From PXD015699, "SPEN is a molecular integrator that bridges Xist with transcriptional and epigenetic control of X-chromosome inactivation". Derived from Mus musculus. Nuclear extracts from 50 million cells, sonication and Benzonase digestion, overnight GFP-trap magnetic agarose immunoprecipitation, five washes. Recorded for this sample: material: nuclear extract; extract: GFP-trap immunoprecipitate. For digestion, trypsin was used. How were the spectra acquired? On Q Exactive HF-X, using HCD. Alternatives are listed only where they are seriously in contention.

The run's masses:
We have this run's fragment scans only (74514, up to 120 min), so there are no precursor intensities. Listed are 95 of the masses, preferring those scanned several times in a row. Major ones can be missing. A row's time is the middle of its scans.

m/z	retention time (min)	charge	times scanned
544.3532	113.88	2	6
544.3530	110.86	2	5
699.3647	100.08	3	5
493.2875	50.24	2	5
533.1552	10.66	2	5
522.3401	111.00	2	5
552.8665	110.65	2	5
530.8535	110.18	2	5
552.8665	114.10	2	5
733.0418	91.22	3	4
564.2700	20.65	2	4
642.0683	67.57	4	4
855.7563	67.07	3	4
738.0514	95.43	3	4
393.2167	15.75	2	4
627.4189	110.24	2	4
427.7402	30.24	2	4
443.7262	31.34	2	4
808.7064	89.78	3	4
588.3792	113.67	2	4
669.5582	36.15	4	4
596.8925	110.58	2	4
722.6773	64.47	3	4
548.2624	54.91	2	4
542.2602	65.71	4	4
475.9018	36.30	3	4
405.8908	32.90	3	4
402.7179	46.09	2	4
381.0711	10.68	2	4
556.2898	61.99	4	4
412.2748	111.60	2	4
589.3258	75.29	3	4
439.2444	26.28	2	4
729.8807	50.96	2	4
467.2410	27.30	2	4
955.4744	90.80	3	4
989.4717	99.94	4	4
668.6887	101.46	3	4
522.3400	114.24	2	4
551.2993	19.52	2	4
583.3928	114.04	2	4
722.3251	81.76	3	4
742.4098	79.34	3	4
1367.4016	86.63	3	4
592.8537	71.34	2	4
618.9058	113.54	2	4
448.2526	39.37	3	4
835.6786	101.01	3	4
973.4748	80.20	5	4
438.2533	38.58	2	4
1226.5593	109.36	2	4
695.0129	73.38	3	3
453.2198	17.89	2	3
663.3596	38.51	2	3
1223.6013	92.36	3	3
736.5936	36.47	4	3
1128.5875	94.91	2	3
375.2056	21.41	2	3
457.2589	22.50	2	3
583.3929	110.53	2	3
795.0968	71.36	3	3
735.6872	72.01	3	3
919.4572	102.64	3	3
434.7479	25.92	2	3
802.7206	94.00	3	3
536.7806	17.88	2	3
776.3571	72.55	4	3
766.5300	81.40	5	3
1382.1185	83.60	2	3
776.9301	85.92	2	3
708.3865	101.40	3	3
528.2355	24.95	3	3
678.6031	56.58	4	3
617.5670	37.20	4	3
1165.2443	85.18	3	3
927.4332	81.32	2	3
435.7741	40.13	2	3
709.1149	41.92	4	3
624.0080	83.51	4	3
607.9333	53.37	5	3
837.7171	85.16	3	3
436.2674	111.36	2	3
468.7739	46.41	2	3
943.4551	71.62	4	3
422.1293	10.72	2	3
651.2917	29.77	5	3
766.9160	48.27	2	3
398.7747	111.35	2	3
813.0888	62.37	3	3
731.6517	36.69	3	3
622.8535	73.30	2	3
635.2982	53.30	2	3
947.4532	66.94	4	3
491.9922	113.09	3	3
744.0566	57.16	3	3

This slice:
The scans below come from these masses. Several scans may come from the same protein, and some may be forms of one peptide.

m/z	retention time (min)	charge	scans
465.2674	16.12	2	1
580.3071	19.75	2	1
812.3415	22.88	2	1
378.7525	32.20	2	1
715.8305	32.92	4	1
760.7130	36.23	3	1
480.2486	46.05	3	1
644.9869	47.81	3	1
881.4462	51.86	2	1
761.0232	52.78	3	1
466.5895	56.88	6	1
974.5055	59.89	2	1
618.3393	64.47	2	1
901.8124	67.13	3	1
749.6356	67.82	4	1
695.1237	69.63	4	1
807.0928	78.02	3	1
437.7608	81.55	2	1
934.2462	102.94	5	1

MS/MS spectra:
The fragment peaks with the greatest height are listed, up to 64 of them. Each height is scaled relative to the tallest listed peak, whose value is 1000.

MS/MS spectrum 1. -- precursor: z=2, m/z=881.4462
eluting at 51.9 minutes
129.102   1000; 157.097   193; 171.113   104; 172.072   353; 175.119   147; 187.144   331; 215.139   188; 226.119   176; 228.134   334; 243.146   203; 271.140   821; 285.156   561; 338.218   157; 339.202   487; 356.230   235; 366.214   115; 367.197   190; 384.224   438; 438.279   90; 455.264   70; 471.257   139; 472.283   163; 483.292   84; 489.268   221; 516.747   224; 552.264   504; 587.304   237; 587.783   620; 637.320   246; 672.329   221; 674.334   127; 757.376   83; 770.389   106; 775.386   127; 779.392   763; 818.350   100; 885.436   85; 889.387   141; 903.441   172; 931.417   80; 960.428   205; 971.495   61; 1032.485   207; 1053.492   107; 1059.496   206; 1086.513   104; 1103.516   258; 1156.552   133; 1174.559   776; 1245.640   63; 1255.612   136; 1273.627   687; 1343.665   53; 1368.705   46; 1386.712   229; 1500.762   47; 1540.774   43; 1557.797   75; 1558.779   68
Fragment ions: 489.27 y5 | 215.14 b2 | 472.28 b4 | 587.30 b5 | 674.33 b6 | 775.39 b7 | 903.44 b8 | 1032.49 b9 | 516.75 b9^2+ | 1103.52 b10 | 552.26 b10^2+ | 1174.56 b11 | 587.78 b11^2+ | 1273.63 b12 | 637.32 b12^2+ | 1386.71 b13 | 1500.76 b14 | 779.39 b15^2+ | 471.26 y5-H2O | 757.38 b7-H2O | 885.44 b8-H2O | 1156.55 b11-H2O | 1255.61 b12-H2O | 1368.71 b13-H2O | 770.39 b15-H2O^2+ | 187.14 a2 | 1245.64 a12 | 129.10 internal GV-CO | 157.10 internal GV | 171.11 internal AV | 172.07 internal NG | 228.13 internal LN | 271.14 internal NGV | 285.16 internal LNG | 384.22 internal VLNG
Top candidate: TLKEDSTQEAAVLNGVS
Reliability: 99%
From: RNA-binding protein FXR1 (Fxr1, Q61584)

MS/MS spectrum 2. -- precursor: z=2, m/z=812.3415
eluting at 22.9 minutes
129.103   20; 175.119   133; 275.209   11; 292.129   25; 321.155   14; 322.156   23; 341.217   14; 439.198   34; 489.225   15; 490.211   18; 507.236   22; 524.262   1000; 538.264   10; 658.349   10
Fragment ions: 658.35 b6
Top candidate: TRLASESANDDNEDS
Reliability: 60%
From: Hepatoma-derived growth factor-related protein 2 (Hdgfl2, Q3UMU9), if the peptide is right

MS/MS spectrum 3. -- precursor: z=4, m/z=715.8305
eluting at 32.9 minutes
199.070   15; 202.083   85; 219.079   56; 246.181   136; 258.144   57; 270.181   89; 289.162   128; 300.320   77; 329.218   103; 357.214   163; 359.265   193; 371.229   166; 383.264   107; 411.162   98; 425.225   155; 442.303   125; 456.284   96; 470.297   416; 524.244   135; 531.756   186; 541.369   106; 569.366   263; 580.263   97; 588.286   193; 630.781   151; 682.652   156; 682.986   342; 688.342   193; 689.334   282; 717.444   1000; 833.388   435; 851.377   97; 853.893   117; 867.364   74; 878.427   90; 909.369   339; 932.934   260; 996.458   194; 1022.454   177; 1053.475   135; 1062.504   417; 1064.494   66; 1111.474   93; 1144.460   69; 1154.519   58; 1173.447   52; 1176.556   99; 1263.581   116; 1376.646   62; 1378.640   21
Fragment ions: 878.43 y7 | 1062.50 y9 | 531.76 y9^2+ | 1176.56 y10 | 1263.58 y11 | 1376.65 y12 | 853.89 y15^2+ | 932.93 y17^2+ | 425.23 b4 | 588.29 b5 | 689.33 b6 | 833.39 b8 | 996.46 b9 | 1053.48 b10 | 1154.52 b11 | 580.26 y10-NH3^2+
Top candidate: RGPNYTSGYGTNSELSNPSETESERK
Reliability: 90%
From: RNA-binding protein FXR1 (Fxr1, Q61584)

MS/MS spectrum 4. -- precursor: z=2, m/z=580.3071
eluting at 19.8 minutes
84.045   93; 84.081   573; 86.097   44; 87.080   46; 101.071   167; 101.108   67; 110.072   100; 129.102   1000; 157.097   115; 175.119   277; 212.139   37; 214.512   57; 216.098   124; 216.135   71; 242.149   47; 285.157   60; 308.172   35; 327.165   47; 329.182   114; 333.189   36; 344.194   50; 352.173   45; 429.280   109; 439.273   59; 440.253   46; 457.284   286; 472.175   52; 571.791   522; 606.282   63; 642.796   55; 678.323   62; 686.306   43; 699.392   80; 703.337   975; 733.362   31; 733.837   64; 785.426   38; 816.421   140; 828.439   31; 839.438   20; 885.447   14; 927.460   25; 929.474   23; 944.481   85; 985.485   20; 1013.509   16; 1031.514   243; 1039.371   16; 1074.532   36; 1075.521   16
Fragment ions: 175.12 y1 | 333.19 y3 | 606.28 y6 | 703.34 y7 | 352.17 y7^2+ | 816.42 y8 | 944.48 y9 | 1031.51 y10 | 216.14 b2 | 344.19 b3 | 686.31 y7-NH3 | 927.46 y9-NH3 | 1013.51 y10-H2O | 327.17 b3-NH3 | 440.25 b4-NH3 | 101.11 a1 | 571.79 precursor-NH3^2+ | 216.10 internal SQ | 242.15 internal QL | 329.18 internal SQL | 84.05 E-H2O immonium | 84.08 K-NH3 immonium | 86.10 L/I immonium | 101.07 Q immonium
Top candidate: KSQLPGSESAR
Reliability: 99%
From: Hepatoma-derived growth factor-related protein 2 (Hdgfl2, Q3UMU9)

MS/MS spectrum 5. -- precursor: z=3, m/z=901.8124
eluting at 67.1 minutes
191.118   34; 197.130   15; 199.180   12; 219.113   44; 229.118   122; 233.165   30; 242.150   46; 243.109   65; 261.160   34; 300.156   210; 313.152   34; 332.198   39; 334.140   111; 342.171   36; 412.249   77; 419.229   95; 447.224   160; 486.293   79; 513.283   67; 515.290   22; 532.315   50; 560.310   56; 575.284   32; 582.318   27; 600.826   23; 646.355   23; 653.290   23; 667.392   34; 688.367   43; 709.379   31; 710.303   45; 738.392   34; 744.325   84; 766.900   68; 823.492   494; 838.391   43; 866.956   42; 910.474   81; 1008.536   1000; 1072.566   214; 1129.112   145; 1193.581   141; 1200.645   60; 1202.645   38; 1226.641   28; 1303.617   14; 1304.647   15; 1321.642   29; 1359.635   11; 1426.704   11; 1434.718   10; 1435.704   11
Fragment ions: 823.49 y8 | 412.25 y8^2+ | 582.32 y11^2+ | 738.39 y14^2+ | 766.90 y15^2+ | 866.96 y17^2+ | 910.47 y18^2+ | 1008.54 y20^2+ | 1072.57 y21^2+ | 1129.11 y22^2+ | 1202.65 y23^2+ | 229.12 b2 | 300.16 b3 | 447.22 b4 | 560.31 b5 | 688.37 b6 | 419.23 a4 | 532.32 a5 | 191.12 internal AF-CO | 197.13 internal PV | 219.11 internal AF | 233.17 internal FL-CO | 242.15 internal LQ | 261.16 internal FL | 313.15 internal PSQ | 332.20 internal AFL | 334.14 internal DAF | 653.29 internal PSQPQD
Top candidate: LDAFLQPVSSLGPSQPQDPAPVRGAR
Reliability: 90%
From: DNA mismatch repair protein Mlh1 (Mlh1, Q9JK91)

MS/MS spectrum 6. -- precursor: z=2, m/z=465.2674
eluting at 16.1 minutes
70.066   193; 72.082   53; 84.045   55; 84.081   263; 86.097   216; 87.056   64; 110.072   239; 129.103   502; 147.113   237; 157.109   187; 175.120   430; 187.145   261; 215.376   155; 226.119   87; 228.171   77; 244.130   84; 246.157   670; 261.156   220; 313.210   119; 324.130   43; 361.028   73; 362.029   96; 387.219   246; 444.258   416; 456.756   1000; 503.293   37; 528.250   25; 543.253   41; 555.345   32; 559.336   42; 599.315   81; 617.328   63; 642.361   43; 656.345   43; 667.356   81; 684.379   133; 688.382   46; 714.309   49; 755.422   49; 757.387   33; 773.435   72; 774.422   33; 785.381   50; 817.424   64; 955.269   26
Fragment ions: 175.12 y1 | 246.16 y2 | 617.33 y5 | 773.44 y6 | 387.22 y6^2+ | 313.21 b2 | 555.35 b4 | 684.38 b5 | 755.42 b6 | 157.11 y1-H2O | 599.32 y5-H2O | 667.36 b5-NH3 | 456.76 precursor-NH3^2+ | 84.05 E-H2O immonium | 86.10 L/I immonium
Top candidate: RRELEAR
Reliability: 95%
From: Hepatoma-derived growth factor-related protein 2 (Hdgfl2, Q3UMU9)

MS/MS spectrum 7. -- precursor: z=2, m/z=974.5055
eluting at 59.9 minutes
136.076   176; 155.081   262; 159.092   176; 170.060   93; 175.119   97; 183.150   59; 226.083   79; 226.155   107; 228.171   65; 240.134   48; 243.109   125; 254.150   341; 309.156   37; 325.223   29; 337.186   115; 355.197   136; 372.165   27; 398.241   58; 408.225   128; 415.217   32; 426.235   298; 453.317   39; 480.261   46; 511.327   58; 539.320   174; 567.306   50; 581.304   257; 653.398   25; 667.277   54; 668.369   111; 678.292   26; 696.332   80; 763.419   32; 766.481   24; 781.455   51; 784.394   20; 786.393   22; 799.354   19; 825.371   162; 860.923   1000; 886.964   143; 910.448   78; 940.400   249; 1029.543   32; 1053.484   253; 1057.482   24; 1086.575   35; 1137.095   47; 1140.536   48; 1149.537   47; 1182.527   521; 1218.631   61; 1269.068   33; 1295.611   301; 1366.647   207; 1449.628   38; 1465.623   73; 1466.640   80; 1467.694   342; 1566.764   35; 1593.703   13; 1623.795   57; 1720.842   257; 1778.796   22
Fragment ions: 175.12 y1 | 480.26 y4 | 581.30 y5 | 696.33 y6 | 825.37 y7 | 940.40 y8 | 1053.48 y9 | 1182.53 y10 | 1295.61 y11 | 1366.65 y12 | 1467.69 y13 | 1566.76 y14 | 1623.80 y15 | 1720.84 y16 | 860.92 y16^2+ | 910.45 y17^2+ | 228.17 b2 | 325.22 b3 | 653.40 b7 | 766.48 b8 | 155.08 internal PG | 254.15 internal VPG | 355.20 internal PGVT | 415.22 internal TAIE | 426.24 internal PGVTA | 539.32 internal PGVTAI
Top candidate: KVPGVTAIELDEDTGTFR
Reliability: 99%
From: RNA-binding protein FXR1 (Fxr1, Q61584)

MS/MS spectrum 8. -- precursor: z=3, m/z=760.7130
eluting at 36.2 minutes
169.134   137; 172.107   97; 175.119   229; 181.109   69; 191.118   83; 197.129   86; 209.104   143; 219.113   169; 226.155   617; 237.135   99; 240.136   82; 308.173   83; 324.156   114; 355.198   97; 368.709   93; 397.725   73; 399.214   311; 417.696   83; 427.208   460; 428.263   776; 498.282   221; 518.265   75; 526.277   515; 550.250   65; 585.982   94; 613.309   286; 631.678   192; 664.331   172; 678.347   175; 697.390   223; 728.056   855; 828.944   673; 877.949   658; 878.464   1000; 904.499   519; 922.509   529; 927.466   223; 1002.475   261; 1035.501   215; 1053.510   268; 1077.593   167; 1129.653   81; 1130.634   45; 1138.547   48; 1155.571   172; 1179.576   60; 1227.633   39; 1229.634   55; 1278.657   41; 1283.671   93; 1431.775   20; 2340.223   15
Fragment ions: 175.12 y1 | 428.26 y4 | 417.70 y8^2+ | 1002.48 y10 | 1227.63 y12 | 927.47 y19^2+ | 664.33 y20^3+ | 219.11 b2 | 427.21 b4 | 526.28 b5 | 613.31 b6 | 1053.51 b11 | 1278.66 b13 | 368.71 y8-H3PO4^2+ | 904.50 y10-H3PO4 | 1129.65 y12-H3PO4 | 828.94 y18-H3PO4^2+ | 1035.50 b11-H2O | 191.12 a2 | 399.21 a4 | 498.28 a5 | 728.06 precursor-H3PO4^3+ | 181.11 internal AH-CO | 209.10 internal AH | 226.16 internal PK | 237.14 internal HV | 240.14 internal APA | 308.17 internal AHV | 355.20 internal VSPA
Top candidate: FAAHVSPAQGSPKPAPAAS(ph)PGVR
Reliability: 85%
From: Transcription factor EB (Tfeb, Q9R210)

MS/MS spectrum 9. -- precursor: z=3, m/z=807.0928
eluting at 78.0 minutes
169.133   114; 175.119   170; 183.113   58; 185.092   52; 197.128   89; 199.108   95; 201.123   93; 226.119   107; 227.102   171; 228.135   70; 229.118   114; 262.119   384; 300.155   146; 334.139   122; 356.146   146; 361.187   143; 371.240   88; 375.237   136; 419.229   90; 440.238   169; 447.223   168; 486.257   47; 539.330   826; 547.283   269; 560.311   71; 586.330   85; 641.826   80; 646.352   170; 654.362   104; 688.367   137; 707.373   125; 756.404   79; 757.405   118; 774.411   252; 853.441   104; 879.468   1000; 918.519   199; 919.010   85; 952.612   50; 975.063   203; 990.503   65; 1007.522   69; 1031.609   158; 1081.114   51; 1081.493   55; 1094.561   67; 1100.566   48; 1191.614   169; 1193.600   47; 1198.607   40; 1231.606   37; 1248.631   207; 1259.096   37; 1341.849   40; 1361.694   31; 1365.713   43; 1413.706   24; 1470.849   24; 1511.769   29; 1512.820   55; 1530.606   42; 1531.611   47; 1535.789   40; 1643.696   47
Against scan 5, this peptide measures about 284.16 Da lighter. Shared peaks include scan 5's b2, b3, b4, b5 and b6. Moved by the same mass, divided by the ion's charge: that scan's y8 to 539.33 (y5 here), y11^2+ to 440.24 (y8^2+ here).
Fragment ions: 175.12 y1 | 371.24 y3 | 539.33 y5 | 654.36 y6 | 879.47 y8 | 440.24 y8^2+ | 1007.52 y9 | 1094.56 y10 | 1191.61 y11 | 1248.63 y12 | 1535.79 y15 | 707.37 y20^3+ | 229.12 b2 | 300.16 b3 | 447.22 b4 | 560.31 b5 | 688.37 b6 | 990.50 y9-NH3 | 1231.61 y12-NH3 | 201.12 a2 | 419.23 a4 | 169.13 internal PV-CO | 185.09 internal PS | 197.13 internal PV | 226.12 internal QP | 334.14 internal DAF
Top candidate: LDAFLQPVSSLGPSQPQDPAPVR
Reliability: 99%
From: DNA mismatch repair protein Mlh1 (Mlh1, Q9JK91)

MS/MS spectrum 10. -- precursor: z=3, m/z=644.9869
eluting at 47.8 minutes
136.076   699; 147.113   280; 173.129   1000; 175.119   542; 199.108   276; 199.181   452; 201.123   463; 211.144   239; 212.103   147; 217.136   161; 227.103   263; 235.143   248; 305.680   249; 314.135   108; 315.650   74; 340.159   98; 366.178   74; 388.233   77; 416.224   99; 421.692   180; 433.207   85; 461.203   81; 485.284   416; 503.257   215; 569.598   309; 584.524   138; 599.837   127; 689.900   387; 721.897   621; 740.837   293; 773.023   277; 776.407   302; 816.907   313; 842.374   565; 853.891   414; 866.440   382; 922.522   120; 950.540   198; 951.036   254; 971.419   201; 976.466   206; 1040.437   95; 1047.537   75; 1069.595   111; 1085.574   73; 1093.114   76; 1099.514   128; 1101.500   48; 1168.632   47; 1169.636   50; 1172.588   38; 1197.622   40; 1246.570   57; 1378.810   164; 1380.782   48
Fragment ions: 175.12 y1 | 315.65 y6^2+ | 842.37 y8 | 421.69 y8^2+ | 971.42 y9 | 1099.51 y10 | 1246.57 y11 | 740.84 y13^2+ | 853.89 y15^2+ | 569.60 y15^3+ | 199.18 a2 | 314.14 internal PES | 461.20 internal PESF
Top candidate: ILPESFFKEPDSGSHSR
Reliability: 99%
From: WW domain-containing transcription regulator protein 1 (Wwtr1, Q9EPK5)

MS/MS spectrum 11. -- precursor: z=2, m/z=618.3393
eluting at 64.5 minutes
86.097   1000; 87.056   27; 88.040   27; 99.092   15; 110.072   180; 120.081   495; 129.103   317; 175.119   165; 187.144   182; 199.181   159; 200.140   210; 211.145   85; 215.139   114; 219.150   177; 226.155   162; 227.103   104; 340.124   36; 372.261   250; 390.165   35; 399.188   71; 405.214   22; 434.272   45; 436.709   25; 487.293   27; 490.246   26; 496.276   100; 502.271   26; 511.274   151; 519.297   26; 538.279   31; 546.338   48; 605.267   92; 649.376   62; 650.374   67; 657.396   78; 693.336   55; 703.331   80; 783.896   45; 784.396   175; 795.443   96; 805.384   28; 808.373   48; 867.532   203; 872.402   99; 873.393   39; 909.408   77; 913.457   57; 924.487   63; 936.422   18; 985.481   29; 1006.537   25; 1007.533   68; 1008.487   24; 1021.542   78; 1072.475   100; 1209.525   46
Fragment ions: 519.30 y4 | 795.44 y6 | 924.49 y7 | 1021.54 y8 | 511.27 y8^2+ | 215.14 b2 | 129.10 y1-H2O | 502.27 y4-NH3 | 187.14 a2 | 390.17 internal PEY | 405.21 internal YLQ | 86.10 L/I immonium
Top candidate: LTPEYLQLMK
Reliability: 75%
From: Erlin-2 (Erlin2, Q8BFZ9), if the peptide is right

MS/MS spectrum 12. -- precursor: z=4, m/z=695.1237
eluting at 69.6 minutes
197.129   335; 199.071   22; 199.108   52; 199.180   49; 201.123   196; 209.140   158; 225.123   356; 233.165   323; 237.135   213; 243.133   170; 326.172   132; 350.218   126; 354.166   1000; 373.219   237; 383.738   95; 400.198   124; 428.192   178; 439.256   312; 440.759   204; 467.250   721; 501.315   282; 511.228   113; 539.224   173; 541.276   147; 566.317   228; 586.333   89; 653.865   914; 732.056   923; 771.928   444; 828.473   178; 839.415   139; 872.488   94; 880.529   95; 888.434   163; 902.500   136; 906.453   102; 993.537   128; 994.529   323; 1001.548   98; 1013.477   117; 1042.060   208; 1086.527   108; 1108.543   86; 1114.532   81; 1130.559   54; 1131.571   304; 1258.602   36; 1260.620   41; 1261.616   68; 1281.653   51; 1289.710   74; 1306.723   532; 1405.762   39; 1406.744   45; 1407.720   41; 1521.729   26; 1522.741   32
Fragment ions: 373.22 y3 | 501.32 y4 | 383.74 y6^2+ | 440.76 y7^2+ | 1306.72 y11 | 653.87 y11^2+ | 771.93 y13^2+ | 828.47 y14^2+ | 993.54 y17^2+ | 1042.06 y18^2+ | 225.12 b2 | 354.17 b3 | 467.25 b4 | 566.32 b5 | 197.13 a2 | 326.17 a3 | 439.26 a4 | 199.11 internal PT | 209.14 internal HV-CO | 237.14 internal HV | 243.13 internal LE | 350.22 internal IHV | 428.19 internal PSGW | 541.28 internal PSGWI
Top candidate: (pyro)-QLELVEPSGWIHVPLTDNHKKPTR
Reliability: 99%
From: Anaphase-promoting complex subunit 10 (Anapc10, Q8K2H6)

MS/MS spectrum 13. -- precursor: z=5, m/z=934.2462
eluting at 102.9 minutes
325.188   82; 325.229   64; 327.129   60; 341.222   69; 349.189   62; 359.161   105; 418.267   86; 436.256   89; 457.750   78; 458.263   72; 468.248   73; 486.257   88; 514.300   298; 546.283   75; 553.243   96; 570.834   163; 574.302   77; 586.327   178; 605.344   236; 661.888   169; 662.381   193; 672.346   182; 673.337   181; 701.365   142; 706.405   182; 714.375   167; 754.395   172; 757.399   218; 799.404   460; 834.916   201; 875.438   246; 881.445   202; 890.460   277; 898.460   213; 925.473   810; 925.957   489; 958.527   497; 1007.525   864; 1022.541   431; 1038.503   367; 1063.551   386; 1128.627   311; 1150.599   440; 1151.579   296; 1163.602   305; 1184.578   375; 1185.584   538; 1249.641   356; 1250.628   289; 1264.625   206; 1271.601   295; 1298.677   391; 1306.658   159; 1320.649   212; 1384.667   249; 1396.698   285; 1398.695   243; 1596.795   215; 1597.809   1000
Fragment ions: no ion series assigned
Top candidate: none found

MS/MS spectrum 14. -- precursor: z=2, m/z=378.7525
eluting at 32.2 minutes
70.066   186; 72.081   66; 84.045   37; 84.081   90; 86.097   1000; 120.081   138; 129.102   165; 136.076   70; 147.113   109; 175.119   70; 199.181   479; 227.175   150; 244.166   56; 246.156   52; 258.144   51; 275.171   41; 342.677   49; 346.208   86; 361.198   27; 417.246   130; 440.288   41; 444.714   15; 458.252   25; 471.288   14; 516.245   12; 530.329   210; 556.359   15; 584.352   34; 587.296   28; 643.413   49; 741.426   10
Fragment ions: 147.11 y1 | 275.17 y2 | 346.21 y3 | 417.25 y4 | 530.33 y5 | 643.41 y6 | 227.18 b2 | 129.10 y1-H2O | 258.14 y2-NH3 | 199.18 a2 | 84.05 Q-NH3 immonium | 84.08 K-NH3 immonium | 86.10 L/I immonium
Top candidate: LLIAAQK
Reliability: 99%
From: Erlin-2 (Erlin2, Q8BFZ9) (or a close relative)

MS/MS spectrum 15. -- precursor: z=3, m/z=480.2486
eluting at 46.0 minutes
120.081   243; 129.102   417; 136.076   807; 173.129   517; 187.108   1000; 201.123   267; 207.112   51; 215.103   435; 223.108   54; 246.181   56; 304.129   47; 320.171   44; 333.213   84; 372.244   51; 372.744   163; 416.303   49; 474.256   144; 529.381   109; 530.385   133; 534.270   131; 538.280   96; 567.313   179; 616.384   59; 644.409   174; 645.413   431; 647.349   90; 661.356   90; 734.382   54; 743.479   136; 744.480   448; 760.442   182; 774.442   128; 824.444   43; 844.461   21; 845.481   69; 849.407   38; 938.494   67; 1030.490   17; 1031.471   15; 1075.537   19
Fragment ions: 246.18 y2 | 333.21 y3 | 567.31 y5 | 824.44 y8 | 938.49 y9 | 538.28 y10^2+ | 129.10 y1-H2O | 223.11 a2 | 120.08 F immonium | 136.08 Y immonium
Top candidate: YSIHNSGISFSVK
Reliability: 99%
From: DNA mismatch repair protein Mlh1 (Mlh1, Q9JK91)

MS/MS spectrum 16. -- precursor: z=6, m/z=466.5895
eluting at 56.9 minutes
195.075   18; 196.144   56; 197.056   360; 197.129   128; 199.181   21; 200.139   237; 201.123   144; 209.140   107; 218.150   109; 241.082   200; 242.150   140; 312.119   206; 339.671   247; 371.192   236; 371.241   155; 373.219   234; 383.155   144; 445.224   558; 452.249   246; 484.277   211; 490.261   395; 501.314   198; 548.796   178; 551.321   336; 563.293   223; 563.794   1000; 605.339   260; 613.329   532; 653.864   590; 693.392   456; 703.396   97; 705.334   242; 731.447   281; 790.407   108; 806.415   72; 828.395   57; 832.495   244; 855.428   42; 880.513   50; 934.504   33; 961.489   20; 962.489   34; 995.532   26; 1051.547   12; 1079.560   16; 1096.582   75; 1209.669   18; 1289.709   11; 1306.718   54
Relative to scan 12, this peptide measures about 17.03 Da heavier. Recurring here: scan 12's y3, y4, y11 and y11^2+. Shifted by that mass: scan 12's b2 to 242.15, b3 to 371.19, b4 to 484.28.
Fragment ions: 373.22 y3 | 501.31 y4 | 880.51 y7 | 995.53 y8 | 1096.58 y9 | 548.80 y9^2+ | 1209.67 y10 | 605.34 y10^2+ | 1306.72 y11 | 653.86 y11^2+ | 703.40 y12^2+ | 242.15 b2 | 371.19 b3 | 484.28 b4 | 1079.56 y9-NH3
Top candidate: QLELVEPSGWIHVPLTDNHKKPTR
Reliability: 90%
From: Anaphase-promoting complex subunit 10 (Anapc10, Q8K2H6)

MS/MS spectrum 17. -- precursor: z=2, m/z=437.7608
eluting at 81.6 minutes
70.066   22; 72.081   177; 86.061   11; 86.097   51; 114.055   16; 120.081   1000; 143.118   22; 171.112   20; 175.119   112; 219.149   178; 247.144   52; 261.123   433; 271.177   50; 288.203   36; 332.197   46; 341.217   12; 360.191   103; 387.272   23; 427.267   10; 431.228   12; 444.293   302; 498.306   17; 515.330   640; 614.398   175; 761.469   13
Fragment ions: 175.12 y1 | 288.20 y2 | 387.27 y3 | 444.29 y4 | 515.33 y5 | 614.40 y6 | 761.47 y7 | 114.06 b1 | 261.12 b2 | 360.19 b3 | 431.23 b4 | 271.18 y2-NH3 | 427.27 y4-NH3 | 498.31 y5-NH3 | 86.06 a1 | 332.20 a3 | 143.12 internal VA-CO | 171.11 internal VA | 219.15 internal FV-CO | 247.14 internal FV | 341.22 internal AGVI | 72.08 V immonium | 86.10 L/I immonium | 120.08 F immonium
Top candidate: (ac)-AFVAGVIR
Reliability: 99%
From: DNA mismatch repair protein Mlh1 (Mlh1, Q9JK91)

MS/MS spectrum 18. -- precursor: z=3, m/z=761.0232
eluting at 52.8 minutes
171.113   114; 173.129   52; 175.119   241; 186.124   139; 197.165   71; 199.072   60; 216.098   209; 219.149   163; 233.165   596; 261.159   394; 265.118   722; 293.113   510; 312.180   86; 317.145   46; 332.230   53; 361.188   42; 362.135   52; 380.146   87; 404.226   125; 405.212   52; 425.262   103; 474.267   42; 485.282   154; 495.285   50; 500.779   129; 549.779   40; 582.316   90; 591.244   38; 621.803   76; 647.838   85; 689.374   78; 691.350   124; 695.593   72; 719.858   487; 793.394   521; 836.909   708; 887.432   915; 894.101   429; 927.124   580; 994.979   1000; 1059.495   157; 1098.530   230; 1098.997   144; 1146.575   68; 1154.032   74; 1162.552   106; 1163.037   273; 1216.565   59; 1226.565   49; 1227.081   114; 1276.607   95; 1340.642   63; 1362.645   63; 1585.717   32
Fragment ions: 175.12 y1 | 404.23 y4 | 500.78 y9^2+ | 582.32 y10^2+ | 647.84 y11^2+ | 691.35 y12^2+ | 719.86 y13^2+ | 793.39 y14^2+ | 836.91 y15^2+ | 887.43 y16^2+ | 994.98 y18^2+ | 1059.50 y19^2+ | 293.11 b2 | 380.15 b3 | 362.14 b3-H2O | 591.24 b5-H2O | 265.12 a2 | 216.10 internal SQ | 317.15 internal SQT
Top candidate: YESQTSFGSMYPTRIEGATR
Reliability: 99%
From: CXXC-type zinc finger protein 1 (Cxxc1, Q9CWW7)

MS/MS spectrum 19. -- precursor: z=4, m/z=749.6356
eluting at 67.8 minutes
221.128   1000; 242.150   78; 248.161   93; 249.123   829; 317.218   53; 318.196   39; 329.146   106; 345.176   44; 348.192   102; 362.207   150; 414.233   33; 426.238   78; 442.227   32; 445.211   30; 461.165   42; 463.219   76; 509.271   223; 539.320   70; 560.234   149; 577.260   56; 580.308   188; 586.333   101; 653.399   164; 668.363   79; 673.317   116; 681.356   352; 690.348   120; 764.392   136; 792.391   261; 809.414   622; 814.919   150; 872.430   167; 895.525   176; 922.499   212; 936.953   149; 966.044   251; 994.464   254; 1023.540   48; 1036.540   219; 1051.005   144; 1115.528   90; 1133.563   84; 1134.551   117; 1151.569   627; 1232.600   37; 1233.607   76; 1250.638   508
Fragment ions: 317.22 y3 | 764.39 y14^2+ | 814.92 y15^2+ | 872.43 y16^2+ | 936.95 y17^2+ | 994.46 y18^2+ | 1051.01 y19^2+ | 1115.53 y20^2+ | 653.40 b7 | 895.53 b9 | 318.20 b7-H2O^2+
Top candidate: KVPGVTAIELDEDTGTFRIYGESAEAVK
Reliability: 90%
From: RNA-binding protein FXR1 (Fxr1, Q61584)

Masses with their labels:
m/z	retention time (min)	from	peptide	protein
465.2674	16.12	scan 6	RRELEAR	Hdgfl2
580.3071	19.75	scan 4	KSQLPGSESAR	Hdgfl2
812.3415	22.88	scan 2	TRLASESANDDNEDS (uncertain)	Hdgfl2, if the peptide is right
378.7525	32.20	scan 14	LLIAAQK	Erlin2 (or a close relative)
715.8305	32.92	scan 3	RGPNYTSGYGTNSELSNPSETESERK	Fxr1
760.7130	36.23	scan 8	FAAHVSPAQGSPKPAPAAS(ph)PGVR	Tfeb
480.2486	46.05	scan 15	YSIHNSGISFSVK	Mlh1
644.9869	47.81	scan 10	ILPESFFKEPDSGSHSR	Wwtr1
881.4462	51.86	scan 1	TLKEDSTQEAAVLNGVS	Fxr1
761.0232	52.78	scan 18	YESQTSFGSMYPTRIEGATR	Cxxc1
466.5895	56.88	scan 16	QLELVEPSGWIHVPLTDNHKKPTR	Anapc10
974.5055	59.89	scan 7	KVPGVTAIELDEDTGTFR	Fxr1
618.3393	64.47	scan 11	LTPEYLQLMK (uncertain)	Erlin2, if the peptide is right
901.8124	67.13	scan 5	LDAFLQPVSSLGPSQPQDPAPVRGAR	Mlh1
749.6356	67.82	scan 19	KVPGVTAIELDEDTGTFRIYGESAEAVK	Fxr1
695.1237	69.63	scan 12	(pyro)-QLELVEPSGWIHVPLTDNHKKPTR	Anapc10
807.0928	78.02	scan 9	LDAFLQPVSSLGPSQPQDPAPVR	Mlh1
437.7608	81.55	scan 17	(ac)-AFVAGVIR	Mlh1
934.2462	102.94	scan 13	unassigned	-

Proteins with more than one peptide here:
- Scans 1, 3, 7 and 19: 4 peptides of RNA-binding protein FXR1 (Fxr1, Q61584). These scans cover residues 246-273, 420-445 and 661-677 of its 677 residues.
- Scans 4 and 6: 2 peptides of Hepatoma-derived growth factor-related protein 2 (Hdgfl2, Q3UMU9). These scans cover residues 328-334 and 411-421 of its 669 residues. Scan 2 may belong here too.
- Scans 5, 9, 15 and 17: 4 peptides of DNA mismatch repair protein Mlh1 (Mlh1, Q9JK91). These scans cover residues 2-9, 183-195 and 393-418 of its 760 residues.